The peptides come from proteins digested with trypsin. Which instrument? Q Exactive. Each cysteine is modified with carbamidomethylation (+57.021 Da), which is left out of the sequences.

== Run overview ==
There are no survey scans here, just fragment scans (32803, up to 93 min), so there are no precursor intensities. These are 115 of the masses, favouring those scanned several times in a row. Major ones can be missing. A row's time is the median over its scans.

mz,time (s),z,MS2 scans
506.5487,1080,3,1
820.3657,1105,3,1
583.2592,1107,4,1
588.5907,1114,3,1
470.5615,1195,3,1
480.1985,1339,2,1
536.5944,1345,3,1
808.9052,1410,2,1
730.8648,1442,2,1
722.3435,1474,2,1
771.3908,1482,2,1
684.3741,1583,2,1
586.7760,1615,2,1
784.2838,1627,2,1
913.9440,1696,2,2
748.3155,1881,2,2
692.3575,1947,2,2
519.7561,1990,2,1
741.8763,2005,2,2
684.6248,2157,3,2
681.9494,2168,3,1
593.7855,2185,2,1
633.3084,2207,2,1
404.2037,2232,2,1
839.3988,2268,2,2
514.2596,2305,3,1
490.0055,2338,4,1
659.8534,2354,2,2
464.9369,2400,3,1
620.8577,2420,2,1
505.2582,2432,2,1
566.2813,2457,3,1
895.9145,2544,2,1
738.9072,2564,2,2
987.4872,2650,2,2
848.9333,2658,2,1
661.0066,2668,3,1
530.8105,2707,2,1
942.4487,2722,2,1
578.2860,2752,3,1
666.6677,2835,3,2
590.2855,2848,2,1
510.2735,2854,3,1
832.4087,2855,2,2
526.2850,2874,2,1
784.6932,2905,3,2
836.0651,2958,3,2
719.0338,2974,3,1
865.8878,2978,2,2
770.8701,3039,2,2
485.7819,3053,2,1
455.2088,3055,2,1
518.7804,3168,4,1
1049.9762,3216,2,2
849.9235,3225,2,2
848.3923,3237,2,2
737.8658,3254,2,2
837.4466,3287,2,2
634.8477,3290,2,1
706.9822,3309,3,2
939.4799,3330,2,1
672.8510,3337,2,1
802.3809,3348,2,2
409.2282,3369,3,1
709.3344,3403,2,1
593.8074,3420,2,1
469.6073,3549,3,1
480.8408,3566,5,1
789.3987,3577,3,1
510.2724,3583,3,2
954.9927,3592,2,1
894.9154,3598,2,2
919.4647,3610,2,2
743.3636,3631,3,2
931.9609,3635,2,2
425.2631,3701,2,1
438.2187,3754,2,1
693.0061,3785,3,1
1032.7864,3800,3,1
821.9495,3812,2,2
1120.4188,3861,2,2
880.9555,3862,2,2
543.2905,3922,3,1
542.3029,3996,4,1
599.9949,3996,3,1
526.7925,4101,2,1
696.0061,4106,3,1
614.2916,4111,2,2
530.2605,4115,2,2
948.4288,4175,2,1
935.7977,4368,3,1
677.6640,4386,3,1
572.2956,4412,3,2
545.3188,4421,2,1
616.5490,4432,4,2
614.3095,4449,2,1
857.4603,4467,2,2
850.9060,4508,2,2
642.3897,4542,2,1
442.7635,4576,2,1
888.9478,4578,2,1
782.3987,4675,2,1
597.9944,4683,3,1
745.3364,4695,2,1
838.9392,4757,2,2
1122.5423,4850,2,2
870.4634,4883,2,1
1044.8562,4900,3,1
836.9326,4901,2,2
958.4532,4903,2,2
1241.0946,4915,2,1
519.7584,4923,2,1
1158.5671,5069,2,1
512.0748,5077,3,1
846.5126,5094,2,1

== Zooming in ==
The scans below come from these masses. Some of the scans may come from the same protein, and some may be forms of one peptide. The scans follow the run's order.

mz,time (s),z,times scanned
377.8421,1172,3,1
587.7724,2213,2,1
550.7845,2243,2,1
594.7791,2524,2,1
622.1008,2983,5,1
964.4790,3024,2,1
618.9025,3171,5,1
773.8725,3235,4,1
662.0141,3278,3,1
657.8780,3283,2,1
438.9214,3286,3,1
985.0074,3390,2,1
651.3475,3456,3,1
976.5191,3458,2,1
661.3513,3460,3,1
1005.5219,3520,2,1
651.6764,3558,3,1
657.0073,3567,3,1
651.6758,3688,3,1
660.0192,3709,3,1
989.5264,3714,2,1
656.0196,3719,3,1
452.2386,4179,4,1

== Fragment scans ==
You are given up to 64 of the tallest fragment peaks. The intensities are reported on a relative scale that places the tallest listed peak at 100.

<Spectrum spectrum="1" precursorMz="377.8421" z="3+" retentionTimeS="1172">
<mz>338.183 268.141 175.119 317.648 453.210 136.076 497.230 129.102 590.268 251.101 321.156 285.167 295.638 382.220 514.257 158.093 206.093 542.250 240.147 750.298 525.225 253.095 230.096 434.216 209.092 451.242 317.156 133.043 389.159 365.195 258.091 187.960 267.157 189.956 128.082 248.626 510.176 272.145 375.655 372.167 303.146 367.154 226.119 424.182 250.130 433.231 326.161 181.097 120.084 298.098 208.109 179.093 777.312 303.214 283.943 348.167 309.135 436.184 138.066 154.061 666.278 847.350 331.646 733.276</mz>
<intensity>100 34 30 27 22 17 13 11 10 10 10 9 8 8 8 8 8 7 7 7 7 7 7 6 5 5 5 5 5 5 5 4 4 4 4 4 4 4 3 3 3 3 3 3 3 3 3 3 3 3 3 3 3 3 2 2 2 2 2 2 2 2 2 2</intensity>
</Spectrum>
Ion assignments:
y1 +R 175.119
y2 +Y 338.183
y3 +D 453.210
y4 +H 590.268
y4^2 295.638
y5 +C 750.298
y5^2 375.655
y6 +P 847.350
y6^2 424.182
b2 +QR 285.167
b3 +P 382.220
b4 +C 542.250
y1-NH3 158.093
y2-NH3 321.156
y3-NH3 436.184
y5-NH3 733.276
b2-H2O 267.157
b2-NH3 268.141
b3-NH3 365.195
b4-NH3 525.225
b5-NH3^2 331.646
b6-NH3 777.312
b6-NH3^2 389.159
a4 514.257
prec-NH3^3 372.167
PC-CO internal 230.096
HD internal 253.095
PC internal 258.091
CH internal 298.098
PCHD internal 510.176
immonium C(cam) 133.043
immonium Y 136.076
Leading candidate: QRPCHDYR
P(correct): 99%
Other possibilities: none found

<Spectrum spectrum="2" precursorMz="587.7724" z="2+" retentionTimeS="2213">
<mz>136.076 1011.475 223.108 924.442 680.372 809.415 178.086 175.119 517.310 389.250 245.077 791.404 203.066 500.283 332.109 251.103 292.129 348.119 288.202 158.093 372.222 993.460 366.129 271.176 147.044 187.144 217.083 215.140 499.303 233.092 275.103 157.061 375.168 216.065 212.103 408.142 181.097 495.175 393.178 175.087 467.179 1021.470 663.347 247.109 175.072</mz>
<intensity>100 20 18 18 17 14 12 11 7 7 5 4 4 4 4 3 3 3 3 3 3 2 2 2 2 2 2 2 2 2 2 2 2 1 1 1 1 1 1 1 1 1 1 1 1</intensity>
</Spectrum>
Ion assignments:
y1 +R 175.119
y2 +L 288.202
y3 +T 389.250
y4 +Q 517.310
y5 +Y 680.372
y6 +E 809.415
y7 +D 924.442
y8 +S 1011.475
b2 +YS 251.103
b3 +D 366.129
b4 +E 495.175
y1-NH3 158.093
y2-NH3 271.176
y3-NH3 372.222
y4-H2O 499.303
y4-NH3 500.283
y5-NH3 663.347
y6-H2O 791.404
y8-H2O 993.460
b2-H2O 233.092
b3-H2O 348.119
a2 223.108
a4 467.179
SD-CO internal 175.072
TL-CO internal 187.144
SD internal 203.066
TL internal 215.140
DE-CO internal 217.083
DE internal 245.077
YQ internal 292.129
SDE internal 332.109
YQT-H2O internal 375.168
YQT internal 393.178
DEY internal 408.142
immonium Y 136.076
Leading candidate: YSDEYQTLR
P(correct): 99%
Other possibilities: none found

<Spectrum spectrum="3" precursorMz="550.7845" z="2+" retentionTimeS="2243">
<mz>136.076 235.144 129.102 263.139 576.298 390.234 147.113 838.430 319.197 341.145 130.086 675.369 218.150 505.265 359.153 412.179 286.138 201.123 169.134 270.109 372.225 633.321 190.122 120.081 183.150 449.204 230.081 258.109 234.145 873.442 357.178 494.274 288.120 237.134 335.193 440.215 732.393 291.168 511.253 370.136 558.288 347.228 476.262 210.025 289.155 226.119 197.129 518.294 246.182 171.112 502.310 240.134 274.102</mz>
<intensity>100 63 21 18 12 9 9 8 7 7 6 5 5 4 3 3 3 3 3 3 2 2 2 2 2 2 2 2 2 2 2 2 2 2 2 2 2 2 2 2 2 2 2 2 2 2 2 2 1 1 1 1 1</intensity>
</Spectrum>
Ion assignments:
y1 +K 147.113
y2 +A 218.150
y3 +T 319.197
y4 +A 390.234
y5 +D 505.265
y6 +A 576.298
y7 +V 675.369
y8 +Y 838.430
b2 +YV 263.139
y1-H2O 129.102
y1-NH3 130.086
y2-NH3 201.123
y4-H2O 372.225
y6-H2O 558.288
a2 235.144
VA internal 171.112
ADA internal 258.109
DAT-H2O internal 270.109
VAD internal 286.138
DAT internal 288.120
VADA internal 357.178
YVAD internal 449.204
immonium Y 136.076
Leading candidate: YVYVADATAK
P(correct): 99%
Other possibilities: none found

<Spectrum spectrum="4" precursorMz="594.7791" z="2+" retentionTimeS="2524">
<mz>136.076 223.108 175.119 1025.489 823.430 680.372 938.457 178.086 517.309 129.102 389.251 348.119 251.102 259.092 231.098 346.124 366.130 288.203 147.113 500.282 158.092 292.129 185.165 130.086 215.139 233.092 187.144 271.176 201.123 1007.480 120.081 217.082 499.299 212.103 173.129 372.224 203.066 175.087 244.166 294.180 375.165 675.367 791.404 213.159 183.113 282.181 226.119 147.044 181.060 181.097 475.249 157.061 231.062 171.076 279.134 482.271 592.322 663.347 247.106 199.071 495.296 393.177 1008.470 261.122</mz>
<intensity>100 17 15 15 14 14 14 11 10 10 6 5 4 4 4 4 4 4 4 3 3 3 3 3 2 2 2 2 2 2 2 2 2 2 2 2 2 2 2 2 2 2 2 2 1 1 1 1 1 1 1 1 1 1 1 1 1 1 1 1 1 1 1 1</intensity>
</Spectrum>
Compared with scan 2, this peptide measures about 14.01 Da heavier. Shared peaks include that scan's b2, b3, y1, y2, y3, y4 and y5. Moved by the same mass: scan 2's y6 to 823.430, y7 to 938.457, y8 to 1025.489.
Ion assignments:
y1 +R 175.119
y2 +L 288.203
y3 +T 389.251
y4 +Q 517.309
y5 +Y 680.372
y6 +E[+14.0157] 823.430
y7 +D 938.457
y8 +S 1025.489
b2 +YS 251.102
b3 +D 366.130
y1-NH3 158.092
y2-NH3 271.176
y3-NH3 372.224
y4-H2O 499.299
y4-NH3 500.282
y5-NH3 663.347
y8-H2O 1007.480
y8-NH3 1008.470
b2-H2O 233.092
b3-H2O 348.119
a2 223.108
TL-CO internal 187.144
SD internal 203.066
TL internal 215.139
DE[+14.0157]-CO internal 231.098
DE[+14.0157] internal 259.092
YQ internal 292.129
SDE[+14.0157] internal 346.124
YQT-H2O internal 375.165
YQT internal 393.177
immonium Y 136.076
Leading candidate: YSDE[+14.0157]YQTLR
P(correct): 90%
Other possibilities: none found

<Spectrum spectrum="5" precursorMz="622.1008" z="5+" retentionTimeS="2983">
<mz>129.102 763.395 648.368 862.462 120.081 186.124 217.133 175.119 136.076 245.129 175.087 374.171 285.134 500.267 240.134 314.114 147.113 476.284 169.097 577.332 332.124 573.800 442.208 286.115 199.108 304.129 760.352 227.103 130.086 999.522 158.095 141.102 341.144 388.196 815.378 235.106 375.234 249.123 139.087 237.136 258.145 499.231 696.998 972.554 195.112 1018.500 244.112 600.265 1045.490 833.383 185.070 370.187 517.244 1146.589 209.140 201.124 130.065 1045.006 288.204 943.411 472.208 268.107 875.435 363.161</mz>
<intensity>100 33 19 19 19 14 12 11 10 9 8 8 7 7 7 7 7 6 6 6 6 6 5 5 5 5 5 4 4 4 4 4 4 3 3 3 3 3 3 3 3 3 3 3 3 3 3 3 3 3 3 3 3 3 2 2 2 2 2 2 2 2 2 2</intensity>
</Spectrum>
Ion assignments:
y1 +R 175.119
y3 +TV 375.234
y4 +T 476.284
y5 +T 577.332
y6 +A 648.368
y7 +D 763.395
y8 +V 862.462
y9 +H 999.522
y9^2 500.267
y10 +F 1146.589
y10^2 573.800
y13^2 +EED 760.352
y18^2 1045.006
y18^3 696.998
b2 +GK 186.124
b3 +W[+15.9949] 388.196
b4 +E 517.244
b8 1018.500
y1-NH3 158.095
b2-NH3 169.097
b3-H2O 370.187
b4-H2O 499.231
b17-H2O^2 1045.490
EP-CO internal 199.108
TV internal 201.124
HV-CO internal 209.140
PF-CO internal 217.133
EP internal 227.103
HV internal 237.136
EK-H2O internal 240.134
PF internal 245.129
EK internal 258.145
FH internal 285.134
W[+15.9949]E-CO internal 304.129
W[+15.9949]E-H2O internal 314.114
W[+15.9949]E internal 332.124
PEN internal 341.144
PFE internal 374.171
PFEPE internal 600.265
immonium F 120.081
Leading candidate: GKW[+15.9949]EKPFEPENTKEEDFHVDATTTVR
P(correct): 90%
Other possibilities: none found

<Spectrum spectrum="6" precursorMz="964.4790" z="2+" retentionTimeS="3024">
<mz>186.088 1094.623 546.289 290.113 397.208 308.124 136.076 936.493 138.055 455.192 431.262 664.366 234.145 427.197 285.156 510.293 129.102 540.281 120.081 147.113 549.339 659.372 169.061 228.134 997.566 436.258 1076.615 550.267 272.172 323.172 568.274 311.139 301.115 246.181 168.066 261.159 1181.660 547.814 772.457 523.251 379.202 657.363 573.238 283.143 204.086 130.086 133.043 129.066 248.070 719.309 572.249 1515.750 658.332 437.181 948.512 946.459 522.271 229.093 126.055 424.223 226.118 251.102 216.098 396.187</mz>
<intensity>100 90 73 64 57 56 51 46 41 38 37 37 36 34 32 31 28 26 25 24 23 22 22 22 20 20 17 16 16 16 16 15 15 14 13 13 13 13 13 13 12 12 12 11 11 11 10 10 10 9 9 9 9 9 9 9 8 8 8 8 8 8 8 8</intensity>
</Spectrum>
Ion assignments:
y1 +K 147.113
y2 +V 246.181
y4 +GQ 431.262
y5 +N[+0.9840] 546.289
y6 +L 659.372
y7 +L 772.457
y9 +PQ 997.566
y10 +P 1094.623
y10^2 547.814
y11 +S 1181.660
y14 +SCS 1515.750
b2 +GQ 186.088
b3 +V 285.156
y1-H2O 129.102
y1-NH3 130.086
b2-NH3 169.061
b4-NH3 396.187
N[+0.9840]GQ internal 301.115
PPQ internal 323.172
PPQL internal 436.258
PPQLL internal 549.339
PPQLLN[+0.9840] internal 664.366
immonium C(cam) 133.043
Leading candidate: GQVQSCSSPPQLLN[+0.9840]GQVK
P(correct): 99%
Other possibilities: none found

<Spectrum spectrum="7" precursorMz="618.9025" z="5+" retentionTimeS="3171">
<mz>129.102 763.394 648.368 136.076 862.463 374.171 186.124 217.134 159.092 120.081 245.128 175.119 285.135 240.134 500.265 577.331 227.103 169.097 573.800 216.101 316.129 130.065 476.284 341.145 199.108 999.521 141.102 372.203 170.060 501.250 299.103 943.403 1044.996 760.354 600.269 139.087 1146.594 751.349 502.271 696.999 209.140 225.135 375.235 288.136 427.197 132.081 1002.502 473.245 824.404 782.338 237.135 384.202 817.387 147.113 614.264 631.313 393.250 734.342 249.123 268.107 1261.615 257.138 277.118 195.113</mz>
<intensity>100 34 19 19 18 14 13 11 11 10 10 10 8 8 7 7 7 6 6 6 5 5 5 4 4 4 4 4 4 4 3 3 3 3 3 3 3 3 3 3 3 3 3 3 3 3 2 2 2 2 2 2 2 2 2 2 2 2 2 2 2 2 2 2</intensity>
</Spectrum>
Relative to scan 5, the neutral mass is about 15.99 Da lighter. The peaks in common include scan 5's y8, y9, y9^2, y10, y10^2, y13^2, y18^2 and y18^3. Shifted by that mass: scan 5's b3 to 372.203, b4 to 501.250, b8 to 1002.502.
Ion assignments:
y1 +R 175.119
y3 +TV 375.235
y4 +T 476.284
y5 +T 577.331
y6 +A 648.368
y7 +D 763.394
y8 +V 862.463
y9 +H 999.521
y9^2 500.265
y10 +F 1146.594
y10^2 573.800
y11 +D 1261.615
y11^2 631.313
y13^2 +EE 760.354
y14^2 +K 824.404
y18^2 1044.996
y18^3 696.999
b2 +GK 186.124
b3 +W 372.203
b4 +E 501.250
b8 1002.502
y13-H2O^2 751.349
b2-NH3 169.097
EP-CO internal 199.108
HV-CO internal 209.140
PF-CO internal 217.134
EP internal 227.103
HV internal 237.135
PF internal 245.128
FE-CO internal 249.123
FH-CO internal 257.138
FE internal 277.118
FH internal 285.135
WE-CO internal 288.136
WE internal 316.129
PEN internal 341.145
PFE internal 374.171
FHV internal 384.202
PFEPE internal 600.269
immonium F 120.081
immonium W 159.092
Leading candidate: GKWEKPFEPENTKEEDFHVDATTTVR
P(correct): 99%
Other possibilities: none found

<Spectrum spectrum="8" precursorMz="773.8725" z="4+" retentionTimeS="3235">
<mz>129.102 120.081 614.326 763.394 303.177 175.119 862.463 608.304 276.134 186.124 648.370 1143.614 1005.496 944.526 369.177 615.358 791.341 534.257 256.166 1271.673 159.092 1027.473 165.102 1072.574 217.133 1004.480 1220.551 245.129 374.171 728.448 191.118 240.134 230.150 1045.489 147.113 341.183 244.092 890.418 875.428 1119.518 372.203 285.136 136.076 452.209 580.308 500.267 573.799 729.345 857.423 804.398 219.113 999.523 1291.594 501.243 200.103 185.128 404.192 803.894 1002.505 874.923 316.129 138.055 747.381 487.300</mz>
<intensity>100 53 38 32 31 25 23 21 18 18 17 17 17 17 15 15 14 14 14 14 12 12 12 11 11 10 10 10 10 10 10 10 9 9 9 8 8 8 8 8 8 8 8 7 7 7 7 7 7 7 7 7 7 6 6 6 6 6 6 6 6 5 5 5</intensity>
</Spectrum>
Ion assignments:
y1 +R 175.119
y6 648.370
y7 +D 763.394
y8 +V 862.463
y9 +H 999.523
y9^2 500.267
y10^2 +F 573.799
y15^2 874.923
y18^2 +PEN[+0.9840] 1045.489
b2 +GK 186.124
b3 +W 372.203
b4 +E 501.243
b8 1002.505
PFE internal 374.171
immonium F 120.081
immonium W 159.092
y15^2 13C 875.428
Leading candidate: GKWEKPFEPEN[+0.9840]TKEEDFHVDATTTVR at M+1
P(correct): 90%
Other possibilities: none found

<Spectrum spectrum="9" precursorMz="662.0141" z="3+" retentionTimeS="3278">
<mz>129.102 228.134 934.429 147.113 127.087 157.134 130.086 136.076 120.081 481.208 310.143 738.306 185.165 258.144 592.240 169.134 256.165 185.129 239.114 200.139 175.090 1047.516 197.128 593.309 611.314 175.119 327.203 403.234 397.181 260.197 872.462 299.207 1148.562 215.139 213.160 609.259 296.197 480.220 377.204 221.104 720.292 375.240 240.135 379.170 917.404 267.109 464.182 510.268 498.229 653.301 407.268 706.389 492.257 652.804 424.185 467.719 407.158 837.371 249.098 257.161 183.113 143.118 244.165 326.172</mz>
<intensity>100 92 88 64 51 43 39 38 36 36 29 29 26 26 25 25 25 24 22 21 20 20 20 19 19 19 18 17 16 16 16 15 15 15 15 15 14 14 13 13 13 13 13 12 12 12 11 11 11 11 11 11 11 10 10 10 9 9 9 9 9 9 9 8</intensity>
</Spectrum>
Ion assignments:
y1 +K 147.113
y2 +M[+31.9898] 310.143
y3 +N 424.185
y4 +G 481.208
y6 +EQ 738.306
y7 +V 837.371
y8 +P 934.429
y8^2 467.719
y9 +L 1047.516
y10 +T 1148.562
b3 +GGI 228.134
b4 +V 327.203
y1-H2O 129.102
y1-NH3 130.086
y3-NH3 407.158
y4-NH3 464.182
y5-NH3 592.240
y6-H2O 720.292
y8-NH3 917.404
a3 200.139
a4 299.207
PVE internal 326.172
TGTH internal 397.181
Leading candidate: GGIVLTGTHTLPVEQGNM[+31.9898]K
P(correct): 90%
Other possibilities: none found

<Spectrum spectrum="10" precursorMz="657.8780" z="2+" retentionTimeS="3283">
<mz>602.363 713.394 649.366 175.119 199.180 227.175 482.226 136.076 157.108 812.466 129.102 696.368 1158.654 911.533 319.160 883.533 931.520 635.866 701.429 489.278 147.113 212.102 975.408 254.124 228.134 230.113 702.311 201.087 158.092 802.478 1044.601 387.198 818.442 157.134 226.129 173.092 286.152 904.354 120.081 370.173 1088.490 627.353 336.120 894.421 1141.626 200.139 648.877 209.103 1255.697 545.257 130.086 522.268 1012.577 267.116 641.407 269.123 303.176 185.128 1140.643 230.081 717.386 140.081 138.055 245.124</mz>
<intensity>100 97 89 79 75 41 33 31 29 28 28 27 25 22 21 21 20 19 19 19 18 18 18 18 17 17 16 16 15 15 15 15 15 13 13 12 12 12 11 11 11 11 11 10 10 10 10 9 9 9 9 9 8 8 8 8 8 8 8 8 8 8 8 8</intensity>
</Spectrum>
Ion assignments:
y1 +R 175.119
y2 +Q 303.176
y5 +VVT 602.363
y6 +D 717.386
y7 +T 818.442
y8 +L 931.520
y9 +L 1044.601
y10 +N 1158.654
b6 713.394
b7 +V 812.466
b8 +V 911.533
b9 +T 1012.577
b10 +Q 1140.643
y1-H2O 157.108
y1-NH3 158.092
y2-NH3 286.152
y3-NH3 387.198
y10-NH3 1141.626
b2-NH3 254.124
b6-NH3 696.368
a8 883.533
prec-H2O^2 648.877
prec-NH3^2 649.366
LL-CO internal 199.180
NL-CO internal 200.139
TQ-H2O internal 212.102
LL internal 227.175
NL internal 228.134
TQ internal 230.113
Leading candidate: RNLLTDVVTQR
P(correct): 99%
Other possibilities: none found

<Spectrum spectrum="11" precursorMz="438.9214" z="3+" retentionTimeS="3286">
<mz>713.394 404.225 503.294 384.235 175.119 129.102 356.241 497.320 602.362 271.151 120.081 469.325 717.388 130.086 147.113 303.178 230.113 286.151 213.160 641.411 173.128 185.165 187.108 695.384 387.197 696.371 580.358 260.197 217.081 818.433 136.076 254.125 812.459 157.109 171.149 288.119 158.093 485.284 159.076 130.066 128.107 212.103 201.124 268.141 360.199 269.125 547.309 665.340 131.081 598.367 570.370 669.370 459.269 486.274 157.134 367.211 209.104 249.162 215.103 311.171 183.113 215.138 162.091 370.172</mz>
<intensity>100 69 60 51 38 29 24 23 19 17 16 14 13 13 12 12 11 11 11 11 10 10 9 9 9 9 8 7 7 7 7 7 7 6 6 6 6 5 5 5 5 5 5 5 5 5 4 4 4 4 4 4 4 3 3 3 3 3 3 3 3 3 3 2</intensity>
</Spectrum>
Same neutral mass as scan 10, in a different charge state and at about the same time. Shared peaks include that scan's b6, b7, y1, y2, y5, y6 and y7.
Ion assignments:
y1 +R 175.119
y2 +Q 303.178
y3 +T 404.225
y4 +V 503.294
y5 +V 602.362
y6 +D 717.388
y7 +T 818.433
b2 +RN 271.151
b3 +L 384.235
b4 +L 497.320
b4^2 249.162
b5 +T 598.367
b6 +D 713.394
b7 +V 812.459
y1-H2O 157.109
y1-NH3 158.093
y2-NH3 286.151
y3-NH3 387.197
y4-H2O 485.284
b2-NH3 254.125
b3-NH3 367.211
b5-H2O 580.358
b6-H2O 695.384
b6-NH3 696.371
a3 356.241
a4 469.325
a5 570.370
VT-CO internal 173.128
VT-H2O internal 183.113
DV-CO internal 187.108
VT internal 201.124
TQ-H2O internal 212.103
DV internal 215.103
LT internal 215.138
TD internal 217.081
TQ internal 230.113
Leading candidate: RNLLTDVVTQR
P(correct): 99%
Other possibilities: none found

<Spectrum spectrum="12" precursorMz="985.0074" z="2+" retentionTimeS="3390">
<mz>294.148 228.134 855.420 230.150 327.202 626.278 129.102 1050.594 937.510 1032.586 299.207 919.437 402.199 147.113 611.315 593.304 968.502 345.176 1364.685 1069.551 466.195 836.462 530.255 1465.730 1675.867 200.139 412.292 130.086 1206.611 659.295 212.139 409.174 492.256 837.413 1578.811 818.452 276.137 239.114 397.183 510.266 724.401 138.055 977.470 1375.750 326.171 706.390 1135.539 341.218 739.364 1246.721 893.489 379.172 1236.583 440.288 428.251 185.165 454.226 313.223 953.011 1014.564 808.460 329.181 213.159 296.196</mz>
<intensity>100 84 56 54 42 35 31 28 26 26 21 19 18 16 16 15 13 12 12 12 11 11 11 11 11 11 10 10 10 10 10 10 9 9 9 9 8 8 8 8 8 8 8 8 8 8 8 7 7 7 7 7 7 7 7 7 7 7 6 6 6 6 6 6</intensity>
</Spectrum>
Compared with scan 9, the neutral mass is about 15.02 Da lighter. Shared peaks include that scan's b3, b4 and y1. Shifted by that mass: that scan's y3 to 409.174, y4 to 466.195.
Ion assignments:
y1 +K 147.113
y2 +M[+15.9949] 294.148
y3 +N[+0.9840] 409.174
y4 +G 466.195
b3 +GGI 228.134
b4 +V 327.202
b5 +L 440.288
b9 836.462
b10 +T 937.510
b11 +L 1050.594
b13 +PV 1246.721
b14 +E 1375.750
b17 +QGN[+0.9840] 1675.867
y1-H2O 129.102
y1-NH3 130.086
y2-CH4SO 230.150
y2-H2O 276.137
y3-CH4SO 345.176
y4-CH4SO 402.199
y5-CH4SO 530.255
y6-CH4SO 659.295
y8-CH4SO 855.420
y9-CH4SO 968.502
y10-CH4SO 1069.551
y11-CH4SO 1206.611
y13-CH4SO 1364.685
y14-CH4SO 1465.730
y15-CH4SO 1578.811
b9-H2O 818.452
b11-H2O 1032.586
a3 200.139
a4 299.207
a5 412.292
prec-CH4SO^2 953.011
IV-CO internal 185.165
IV internal 213.159
TH internal 239.114
PVE internal 326.171
TGTH internal 397.183
PVEQ internal 454.226
PVEQGN[+0.9840] internal 626.278
Leading candidate: GGIVLTGTHTLPVEQGN[+0.9840]M[+15.9949]K
P(correct): 99%
Other possibilities: none found

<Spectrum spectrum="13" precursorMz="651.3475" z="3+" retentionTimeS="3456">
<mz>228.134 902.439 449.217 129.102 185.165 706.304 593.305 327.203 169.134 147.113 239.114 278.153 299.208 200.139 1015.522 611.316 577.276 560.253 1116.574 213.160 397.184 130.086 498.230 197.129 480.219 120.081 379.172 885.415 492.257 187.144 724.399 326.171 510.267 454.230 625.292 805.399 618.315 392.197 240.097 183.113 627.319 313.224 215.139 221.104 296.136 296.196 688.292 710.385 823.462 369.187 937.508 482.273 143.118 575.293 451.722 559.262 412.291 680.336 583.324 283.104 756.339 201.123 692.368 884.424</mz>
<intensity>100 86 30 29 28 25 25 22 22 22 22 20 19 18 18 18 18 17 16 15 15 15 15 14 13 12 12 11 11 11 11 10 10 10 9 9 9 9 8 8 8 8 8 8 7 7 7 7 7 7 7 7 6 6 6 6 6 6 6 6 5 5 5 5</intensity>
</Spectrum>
Relative to scan 9, this peptide measures about 32.00 Da lighter. Recurring here: that scan's b3, b4 and y1. Moved by the same mass, divided by the ion's charge: that scan's y4 to 449.217, y8 to 902.439, y8^2 to 451.722, y9 to 1015.522, y10 to 1116.574.
Ion assignments:
y1 +K 147.113
y2 +M 278.153
y3 +N 392.197
y4 +G 449.217
y5 +Q 577.276
y8 +PVE 902.439
y8^2 451.722
y9 +L 1015.522
y10 +T 1116.574
y11^2 +H 627.319
b3 +GGI 228.134
b4 +V 327.203
b10 937.508
y1-H2O 129.102
y1-NH3 130.086
y5-NH3 560.253
y8-H2O 884.424
y8-NH3 885.415
y11-H2O^2 618.315
a3 200.139
a4 299.208
PV-CO internal 169.134
IV-CO internal 185.165
LT-CO internal 187.144
PV internal 197.129
IV internal 213.160
LT internal 215.139
TH-H2O internal 221.104
TH internal 239.114
GTH internal 296.136
PVE internal 326.171
TGTH internal 397.184
PVEQ internal 454.230
PVEQGN internal 625.292
Leading candidate: GGIVLTGTHTLPVEQGNMK
P(correct): 99%
Other possibilities: none found

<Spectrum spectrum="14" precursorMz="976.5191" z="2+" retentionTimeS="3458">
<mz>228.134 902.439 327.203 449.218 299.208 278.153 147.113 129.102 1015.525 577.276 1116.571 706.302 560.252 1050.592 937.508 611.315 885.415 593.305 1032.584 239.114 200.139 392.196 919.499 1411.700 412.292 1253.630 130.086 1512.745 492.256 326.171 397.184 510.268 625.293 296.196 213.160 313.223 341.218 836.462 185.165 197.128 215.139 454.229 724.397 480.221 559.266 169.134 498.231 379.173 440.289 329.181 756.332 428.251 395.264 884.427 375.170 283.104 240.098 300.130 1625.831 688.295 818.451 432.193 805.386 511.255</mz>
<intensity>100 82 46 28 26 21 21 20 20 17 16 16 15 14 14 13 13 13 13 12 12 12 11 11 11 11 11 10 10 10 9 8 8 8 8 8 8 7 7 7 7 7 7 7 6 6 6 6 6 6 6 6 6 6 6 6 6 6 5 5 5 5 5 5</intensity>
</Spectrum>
Same neutral mass as scan 13, at another charge and at about the same time. Shared peaks include scan 13's y1, y2, y3, y4, y5, y8, y9 and y10.
Ion assignments:
y1 +K 147.113
y2 +M 278.153
y3 +N 392.196
y4 +G 449.218
y5 +Q 577.276
y7 +VE 805.386
y8 +P 902.439
y9 +L 1015.525
y10 +T 1116.571
y11 +H 1253.630
y13 +GT 1411.700
y14 +T 1512.745
y15 +L 1625.831
y17^2 +IV 919.499
b3 +GGI 228.134
b4 +V 327.203
b5 +L 440.289
b9 836.462
b10 +T 937.508
b11 +L 1050.592
y1-H2O 129.102
y1-NH3 130.086
y3-NH3 375.170
y4-NH3 432.193
y5-NH3 560.252
y8-H2O 884.427
y8-NH3 885.415
b9-H2O 818.451
b11-H2O 1032.584
a3 200.139
a4 299.208
a5 412.292
PV-CO internal 169.134
IV-CO internal 185.165
PV internal 197.128
IV internal 213.160
LT internal 215.139
TH internal 239.114
QGN internal 300.130
PVE internal 326.171
TGTH internal 397.184
PVEQ internal 454.229
PVEQGN internal 625.293
Leading candidate: GGIVLTGTHTLPVEQGNMK
P(correct): 99%
Other possibilities: none found

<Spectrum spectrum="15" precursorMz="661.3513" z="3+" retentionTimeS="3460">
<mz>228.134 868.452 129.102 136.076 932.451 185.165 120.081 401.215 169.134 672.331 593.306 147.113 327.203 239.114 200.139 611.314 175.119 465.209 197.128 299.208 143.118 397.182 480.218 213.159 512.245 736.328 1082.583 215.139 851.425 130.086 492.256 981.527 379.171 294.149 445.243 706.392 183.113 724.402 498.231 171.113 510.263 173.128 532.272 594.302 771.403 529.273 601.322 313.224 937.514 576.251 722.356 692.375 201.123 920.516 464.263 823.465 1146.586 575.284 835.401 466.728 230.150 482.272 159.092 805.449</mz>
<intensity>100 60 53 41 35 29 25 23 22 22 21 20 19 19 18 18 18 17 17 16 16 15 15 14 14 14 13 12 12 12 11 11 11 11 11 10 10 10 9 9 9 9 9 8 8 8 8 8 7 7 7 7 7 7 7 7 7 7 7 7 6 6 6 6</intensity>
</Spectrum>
Compared with scan 12, this peptide measures about 13.03 Da heavier. The peaks in common include scan 12's b3, b4, b10, y1 and y2.
Ion assignments:
y1 +K 147.113
y2 +M[+15.9949] 294.149
y4 +GN 465.209
y6 +E[+14.0157]Q 736.328
y7 +V 835.401
y8 +P 932.451
y8^2 466.728
y10 +TL 1146.586
b3 +GGI 228.134
b4 +V 327.203
b10 937.514
y1-H2O 129.102
y1-NH3 130.086
y2-CH4SO 230.150
y4-CH4SO 401.215
y5-CH4SO 529.273
y5-NH3 576.251
y6-CH4SO 672.331
y7-CH4SO 771.403
y8-CH4SO 868.452
y10-CH4SO 1082.583
a3 200.139
a4 299.208
TGTH internal 397.182
Leading candidate: GGIVLTGTHTLPVE[+14.0157]QGNM[+15.9949]K
P(correct): 90%
Other possibilities: none found

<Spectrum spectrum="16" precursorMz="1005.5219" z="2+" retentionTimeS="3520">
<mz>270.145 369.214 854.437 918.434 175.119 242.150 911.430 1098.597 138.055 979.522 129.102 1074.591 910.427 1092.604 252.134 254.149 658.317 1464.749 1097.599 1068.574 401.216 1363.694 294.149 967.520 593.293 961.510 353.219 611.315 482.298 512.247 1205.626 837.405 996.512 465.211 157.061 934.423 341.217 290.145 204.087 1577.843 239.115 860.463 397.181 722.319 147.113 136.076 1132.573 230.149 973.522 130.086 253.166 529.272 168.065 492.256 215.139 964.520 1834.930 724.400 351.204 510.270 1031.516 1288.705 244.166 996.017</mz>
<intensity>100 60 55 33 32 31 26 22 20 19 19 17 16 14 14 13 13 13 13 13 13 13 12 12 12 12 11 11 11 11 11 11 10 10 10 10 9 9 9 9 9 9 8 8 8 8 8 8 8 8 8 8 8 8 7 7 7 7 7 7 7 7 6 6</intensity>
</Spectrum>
Relative to scan 15, the neutral mass is about 28.00 Da heavier. Shared peaks include scan 15's y1, y2 and y4.
Ion assignments:
y1 +K 147.113
y2 +M[+15.9949] 294.149
y4 +GN 465.211
y6 +EQ 722.319
y8 +PV 918.434
y9 +L 1031.516
y10 +T 1132.573
b2 +[+42.0106]-GG 157.061
b3 +I 270.145
b4 +V 369.214
b5 +L 482.298
b10 979.522
b11 +L 1092.604
y1-H2O 129.102
y1-NH3 130.086
y2-CH4SO 230.149
y4-CH4SO 401.216
y5-CH4SO 529.272
y6-CH4SO 658.317
y8-CH4SO 854.437
y9-CH4SO 967.520
y10-CH4SO 1068.574
y11-CH4SO 1205.626
y13-CH4SO 1363.694
y14-CH4SO 1464.749
b3-H2O 252.134
b4-H2O 351.204
b9-H2O 860.463
b10-H2O 961.510
b11-H2O 1074.591
a3 242.150
a4 341.217
prec-CH4SO^2 973.522
prec-H2O^2 996.512
LT internal 215.139
TH internal 239.115
TGTH internal 397.181
Leading candidate: [+42.0106]-GGIVLTGTHTLPVEQGNM[+15.9949]K
P(correct): 85%
Other possibilities: none found

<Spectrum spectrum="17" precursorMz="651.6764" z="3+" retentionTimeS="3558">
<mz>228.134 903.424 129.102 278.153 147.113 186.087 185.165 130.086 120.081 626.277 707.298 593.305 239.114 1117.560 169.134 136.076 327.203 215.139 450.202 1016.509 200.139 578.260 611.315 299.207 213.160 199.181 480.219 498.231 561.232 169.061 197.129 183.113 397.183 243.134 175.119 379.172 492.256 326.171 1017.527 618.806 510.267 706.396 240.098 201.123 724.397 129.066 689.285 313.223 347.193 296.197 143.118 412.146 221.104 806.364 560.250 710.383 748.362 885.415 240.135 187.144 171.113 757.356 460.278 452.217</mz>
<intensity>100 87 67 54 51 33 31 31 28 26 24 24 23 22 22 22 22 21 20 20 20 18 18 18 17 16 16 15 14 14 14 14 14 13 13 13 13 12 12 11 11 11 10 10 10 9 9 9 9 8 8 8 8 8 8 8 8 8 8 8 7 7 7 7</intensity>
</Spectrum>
Against scan 14, the neutral mass is about 0.98 Da heavier. Recurring here: scan 14's b3, b4, y1 and y2. Moved by the same mass: scan 14's y4 to 450.202, y5 to 578.260, y7 to 806.364, y8 to 903.424, y9 to 1016.509.
Ion assignments:
y1 +K 147.113
y2 +M 278.153
y4 +GN[+0.9840] 450.202
y5 +Q 578.260
y6 +E 707.298
y7 +V 806.364
y8 +P 903.424
y8^2 452.217
y9 +L 1016.509
y10 +T 1117.560
b3 +GGI 228.134
b4 +V 327.203
y1-H2O 129.102
y1-NH3 130.086
y5-NH3 561.232
y6-H2O 689.285
y8-H2O 885.415
y11-H2O^2 618.806
y14-H2O^2 748.362
a3 200.139
a4 299.207
GI-CO internal 143.118
PV-CO internal 169.134
GI internal 171.113
IV-CO internal 185.165
QG internal 186.087
LT-CO internal 187.144
PV internal 197.129
IV internal 213.160
LT internal 215.139
TH-H2O internal 221.104
TH internal 239.114
PVE internal 326.171
TGTH internal 397.183
PVEQGN[+0.9840] internal 626.277
Leading candidate: GGIVLTGTHTLPVEQGN[+0.9840]MK
P(correct): 98%
Other possibilities: none found

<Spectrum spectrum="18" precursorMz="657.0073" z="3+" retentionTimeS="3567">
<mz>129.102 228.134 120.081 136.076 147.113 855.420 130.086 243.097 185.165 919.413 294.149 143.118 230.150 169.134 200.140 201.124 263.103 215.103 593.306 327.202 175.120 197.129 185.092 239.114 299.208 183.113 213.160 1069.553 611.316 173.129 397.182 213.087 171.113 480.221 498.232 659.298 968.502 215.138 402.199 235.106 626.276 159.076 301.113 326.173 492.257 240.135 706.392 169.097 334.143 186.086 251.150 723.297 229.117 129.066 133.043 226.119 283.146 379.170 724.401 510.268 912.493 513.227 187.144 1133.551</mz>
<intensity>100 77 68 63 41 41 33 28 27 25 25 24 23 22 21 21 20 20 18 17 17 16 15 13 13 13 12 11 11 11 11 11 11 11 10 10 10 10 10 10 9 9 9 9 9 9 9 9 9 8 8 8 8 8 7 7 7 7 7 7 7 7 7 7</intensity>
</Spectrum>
The same neutral mass as scan 12, at another charge, but 3 min later. Recurring here: that scan's b3, b4, y1 and y2.
Ion assignments:
y1 +K 147.113
y2 +M[+15.9949] 294.149
y6 723.297
y8 +PV 919.413
y10 +TL 1133.551
b3 +GGI 228.134
b4 +V 327.202
y1-H2O 129.102
y1-NH3 130.086
y2-CH4SO 230.150
y4-CH4SO 402.199
y6-CH4SO 659.298
y8-CH4SO 855.420
y9-CH4SO 968.502
y10-CH4SO 1069.553
a3 200.140
a4 299.208
QGN[+0.9840] internal 301.113
PVE internal 326.173
TGTH internal 397.182
PVEQGN[+0.9840] internal 626.276
Leading candidate: GGIVLTGTHTLPVEQGN[+0.9840]M[+15.9949]K
P(correct): 75%
Other possibilities: GGIVLTGTHTLPVEQ[+0.9840]GNM[+15.9949]K (5%)
The doubt is over which residue is modified.

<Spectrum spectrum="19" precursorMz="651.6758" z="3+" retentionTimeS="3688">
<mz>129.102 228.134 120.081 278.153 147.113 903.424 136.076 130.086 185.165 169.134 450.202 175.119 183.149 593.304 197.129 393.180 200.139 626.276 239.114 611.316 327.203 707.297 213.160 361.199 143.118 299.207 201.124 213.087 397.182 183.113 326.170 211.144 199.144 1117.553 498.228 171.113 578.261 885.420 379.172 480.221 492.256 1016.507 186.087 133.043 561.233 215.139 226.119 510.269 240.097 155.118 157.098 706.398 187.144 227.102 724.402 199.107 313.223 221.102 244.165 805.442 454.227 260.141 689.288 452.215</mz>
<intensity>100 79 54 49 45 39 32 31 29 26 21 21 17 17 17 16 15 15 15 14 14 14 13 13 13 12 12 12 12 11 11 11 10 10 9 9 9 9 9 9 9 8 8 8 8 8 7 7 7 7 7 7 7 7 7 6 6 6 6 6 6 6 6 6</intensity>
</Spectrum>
Same precursor as scan 17, but 2 min later. Recurring here: that scan's y2, y4, y5, y6, y8, y8^2, y9 and y10.
Ion assignments:
y1 +K 147.113
y2 +M 278.153
y3 +N[+0.9840] 393.180
y4 +G 450.202
y5 +Q 578.261
y6 +E 707.297
y8 +PV 903.424
y8^2 452.215
y9 +L 1016.507
y10 +T 1117.553
b3 +GGI 228.134
b4 +V 327.203
y1-H2O 129.102
y1-NH3 130.086
y2-H2O 260.141
y5-NH3 561.233
y6-H2O 689.288
y8-H2O 885.420
a3 200.139
a4 299.207
PVE internal 326.170
TGTH internal 397.182
PVEQ internal 454.227
PVEQGN[+0.9840] internal 626.276
Leading candidate: GGIVLTGTHTLPVEQGN[+0.9840]MK
P(correct): 99%
Other possibilities: none found

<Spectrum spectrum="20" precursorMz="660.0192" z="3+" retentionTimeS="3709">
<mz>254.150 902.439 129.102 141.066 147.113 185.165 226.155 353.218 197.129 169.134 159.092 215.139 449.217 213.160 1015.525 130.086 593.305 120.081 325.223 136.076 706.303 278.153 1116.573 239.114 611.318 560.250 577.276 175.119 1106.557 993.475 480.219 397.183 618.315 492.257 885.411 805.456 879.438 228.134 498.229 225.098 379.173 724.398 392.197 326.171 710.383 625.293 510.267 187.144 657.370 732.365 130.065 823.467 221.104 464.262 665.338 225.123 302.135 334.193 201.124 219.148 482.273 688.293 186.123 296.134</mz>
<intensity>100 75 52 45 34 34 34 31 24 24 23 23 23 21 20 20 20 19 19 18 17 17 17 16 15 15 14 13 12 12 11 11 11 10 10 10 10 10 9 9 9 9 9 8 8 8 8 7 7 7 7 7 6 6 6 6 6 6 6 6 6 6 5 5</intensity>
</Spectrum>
Relative to scan 14, this peptide measures about 26.01 Da heavier. Recurring here: that scan's y1, y2, y3, y4, y5, y8, y9 and y10. Shifted by that mass: that scan's b3 to 254.150, b4 to 353.218.
Ion assignments:
y1 +K 147.113
y2 +M 278.153
y3 +N 392.197
y4 +G 449.217
y5 +Q 577.276
y8 +PVE 902.439
y9 +L 1015.525
y10 +T 1116.573
b2 +[+26.0157]-GG 141.066
b3 +I 254.150
b4 +V 353.218
y1-H2O 129.102
y1-NH3 130.086
y5-NH3 560.250
y8-NH3 885.411
y11-H2O^2 618.315
a3 226.155
a4 325.223
PV-CO internal 169.134
IV-CO internal 185.165
LT-CO internal 187.144
PV internal 197.129
IV internal 213.160
LT internal 215.139
TH-H2O internal 221.104
TH internal 239.114
GTH internal 296.134
PVE internal 326.171
TGTH internal 397.183
PVEQGN internal 625.293
Leading candidate: [+26.0157]-GGIVLTGTHTLPVEQGNMK
P(correct): 90%
Other possibilities: none found

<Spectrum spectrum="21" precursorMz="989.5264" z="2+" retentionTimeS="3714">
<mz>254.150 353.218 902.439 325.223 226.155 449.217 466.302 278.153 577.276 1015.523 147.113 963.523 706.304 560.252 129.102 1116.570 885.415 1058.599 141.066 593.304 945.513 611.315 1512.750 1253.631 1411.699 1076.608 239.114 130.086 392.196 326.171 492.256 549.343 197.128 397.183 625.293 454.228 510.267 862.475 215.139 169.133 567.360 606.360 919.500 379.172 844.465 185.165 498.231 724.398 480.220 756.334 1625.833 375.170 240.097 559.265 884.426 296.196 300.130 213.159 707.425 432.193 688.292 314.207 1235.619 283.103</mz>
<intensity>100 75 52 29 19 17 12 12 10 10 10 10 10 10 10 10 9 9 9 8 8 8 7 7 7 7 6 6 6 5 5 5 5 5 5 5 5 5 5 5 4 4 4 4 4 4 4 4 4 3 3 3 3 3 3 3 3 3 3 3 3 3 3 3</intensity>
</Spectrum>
Same neutral mass as scan 20, at another charge and at about the same time. Shared peaks include scan 20's y1, y2, y3, y4, y5, y8, y9 and y10.
Ion assignments:
y1 +K 147.113
y2 +M 278.153
y3 +N 392.196
y4 +G 449.217
y5 +Q 577.276
y8 +PVE 902.439
y9 +L 1015.523
y10 +T 1116.570
y11 +H 1253.631
y13 +GT 1411.699
y14 +T 1512.750
y15 +L 1625.833
y17^2 +IV 919.500
b2 +[+26.0157]-GG 141.066
b3 +I 254.150
b4 +V 353.218
b5 +L 466.302
b9 862.475
b10 +T 963.523
b11 +L 1076.608
y1-H2O 129.102
y1-NH3 130.086
y3-NH3 375.170
y4-NH3 432.193
y5-NH3 560.252
y8-H2O 884.426
y8-NH3 885.415
y11-H2O 1235.619
b6-H2O 549.343
b7-H2O 606.360
b9-H2O 844.465
b10-H2O 945.513
b11-H2O 1058.599
a3 226.155
a4 325.223
PV-CO internal 169.133
IV-CO internal 185.165
PV internal 197.128
IV internal 213.159
LT internal 215.139
TH internal 239.114
VLT-H2O internal 296.196
QGN internal 300.130
VLT internal 314.207
PVE internal 326.171
TGTH internal 397.183
PVEQ internal 454.228
PVEQGN internal 625.293
Leading candidate: [+26.0157]-GGIVLTGTHTLPVEQGNMK
P(correct): 90%
Other possibilities: none found

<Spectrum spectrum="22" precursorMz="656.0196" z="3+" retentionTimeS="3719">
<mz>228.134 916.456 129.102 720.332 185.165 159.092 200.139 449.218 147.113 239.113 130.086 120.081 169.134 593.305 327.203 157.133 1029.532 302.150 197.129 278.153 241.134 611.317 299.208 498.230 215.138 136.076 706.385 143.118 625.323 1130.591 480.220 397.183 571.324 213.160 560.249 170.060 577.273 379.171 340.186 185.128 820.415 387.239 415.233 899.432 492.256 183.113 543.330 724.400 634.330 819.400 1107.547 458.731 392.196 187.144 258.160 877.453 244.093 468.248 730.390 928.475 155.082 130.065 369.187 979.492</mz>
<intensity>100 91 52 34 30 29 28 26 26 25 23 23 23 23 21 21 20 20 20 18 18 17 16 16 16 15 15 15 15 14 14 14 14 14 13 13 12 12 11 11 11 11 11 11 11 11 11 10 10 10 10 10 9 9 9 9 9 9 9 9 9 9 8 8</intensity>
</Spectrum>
Against scan 14, this peptide measures about 14.01 Da heavier. The peaks in common include that scan's b3, b4, y1, y2, y3, y4 and y5. Moved by the same mass: that scan's y7 to 819.400, y8 to 916.456, y9 to 1029.532, y10 to 1130.591.
Ion assignments:
y1 +K 147.113
y2 +M 278.153
y3 +N 392.196
y4 +G 449.218
y5 +Q 577.273
y6 +E[+14.0157] 720.332
y7 +V 819.400
y8 +P 916.456
y8^2 458.731
y9 +L 1029.532
y10 +T 1130.591
y11^2 +H 634.330
b3 +GGI 228.134
b4 +V 327.203
y1-H2O 129.102
y1-NH3 130.086
y5-NH3 560.249
y8-NH3 899.432
y11-H2O^2 625.323
a3 200.139
a4 299.208
PV-CO internal 169.134
IV-CO internal 185.165
LT-CO internal 187.144
PV internal 197.129
IV internal 213.160
LT internal 215.138
TH internal 239.113
PVE[+14.0157] internal 340.186
TGTH internal 397.183
PVE[+14.0157]Q internal 468.248
Leading candidate: GGIVLTGTHTLPVE[+14.0157]QGNMK
P(correct): 90%
Other possibilities: none found

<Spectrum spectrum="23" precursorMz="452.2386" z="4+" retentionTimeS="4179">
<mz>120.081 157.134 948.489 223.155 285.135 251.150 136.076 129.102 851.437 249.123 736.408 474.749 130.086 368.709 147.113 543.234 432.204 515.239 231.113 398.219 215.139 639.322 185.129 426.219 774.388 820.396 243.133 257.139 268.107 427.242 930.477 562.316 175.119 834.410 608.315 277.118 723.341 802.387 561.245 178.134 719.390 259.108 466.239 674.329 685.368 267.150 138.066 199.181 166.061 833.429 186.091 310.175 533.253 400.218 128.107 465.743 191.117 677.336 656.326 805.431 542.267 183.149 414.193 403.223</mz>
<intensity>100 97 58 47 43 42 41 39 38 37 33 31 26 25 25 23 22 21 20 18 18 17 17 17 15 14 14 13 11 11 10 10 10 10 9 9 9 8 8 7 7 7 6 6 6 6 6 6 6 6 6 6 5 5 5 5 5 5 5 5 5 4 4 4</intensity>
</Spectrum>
Ion assignments:
y1 +K 147.113
y2 +Y 310.175
y6 736.408
y6^2 368.709
y7 +D 851.437
y7^2 426.219
y8 +P 948.489
y8^2 474.749
y10^3 +HL 400.218
b2 +AL 185.129
y1-H2O 129.102
y1-NH3 130.086
y6-NH3 719.390
y7-H2O 833.429
y7-NH3 834.410
y8-H2O 930.477
y8-H2O^2 465.743
y8-NH3^2 466.239
a2 157.134
LE-CO internal 215.139
HL-CO internal 223.155
LE internal 243.133
EF-CO internal 249.123
HL internal 251.150
FH-CO internal 257.139
EF-H2O internal 259.108
EF internal 277.118
FH internal 285.135
FHL internal 398.219
GRVN internal 427.242
FFH internal 432.204
EFFH internal 561.245
PDGRVN internal 639.322
immonium F 120.081
immonium Y 136.076
Leading candidate: ALEFFHLPDGRVNYK
P(correct): 99%
Other possibilities: none found

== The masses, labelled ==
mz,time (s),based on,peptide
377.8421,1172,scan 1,QRPCHDYR
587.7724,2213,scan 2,YSDEYQTLR
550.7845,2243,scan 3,YVYVADATAK
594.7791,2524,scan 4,YSDE[+14.0157]YQTLR
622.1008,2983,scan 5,GKW[+15.9949]EKPFEPENTKEEDFHVDATTTVR
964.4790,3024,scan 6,GQVQSCSSPPQLLN[+0.9840]GQVK
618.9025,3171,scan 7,GKWEKPFEPENTKEEDFHVDATTTVR
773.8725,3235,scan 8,GKWEKPFEPEN[+0.9840]TKEEDFHVDATTTVR at M+1
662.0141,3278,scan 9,GGIVLTGTHTLPVEQGNM[+31.9898]K
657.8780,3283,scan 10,RNLLTDVVTQR
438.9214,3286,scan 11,RNLLTDVVTQR
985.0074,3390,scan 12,GGIVLTGTHTLPVEQGN[+0.9840]M[+15.9949]K
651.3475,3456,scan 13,GGIVLTGTHTLPVEQGNMK
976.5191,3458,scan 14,GGIVLTGTHTLPVEQGNMK
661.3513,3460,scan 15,GGIVLTGTHTLPVE[+14.0157]QGNM[+15.9949]K
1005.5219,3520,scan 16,[+42.0106]-GGIVLTGTHTLPVEQGNM[+15.9949]K
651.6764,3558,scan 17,GGIVLTGTHTLPVEQGN[+0.9840]MK
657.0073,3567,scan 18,GGIVLTGTHTLPVEQGN[+0.9840]M[+15.9949]K (site uncertain)
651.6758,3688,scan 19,GGIVLTGTHTLPVEQGN[+0.9840]MK
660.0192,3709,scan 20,[+26.0157]-GGIVLTGTHTLPVEQGNMK
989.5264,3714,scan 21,[+26.0157]-GGIVLTGTHTLPVEQGNMK
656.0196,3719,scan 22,GGIVLTGTHTLPVE[+14.0157]QGNMK
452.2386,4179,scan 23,ALEFFHLPDGRVNYK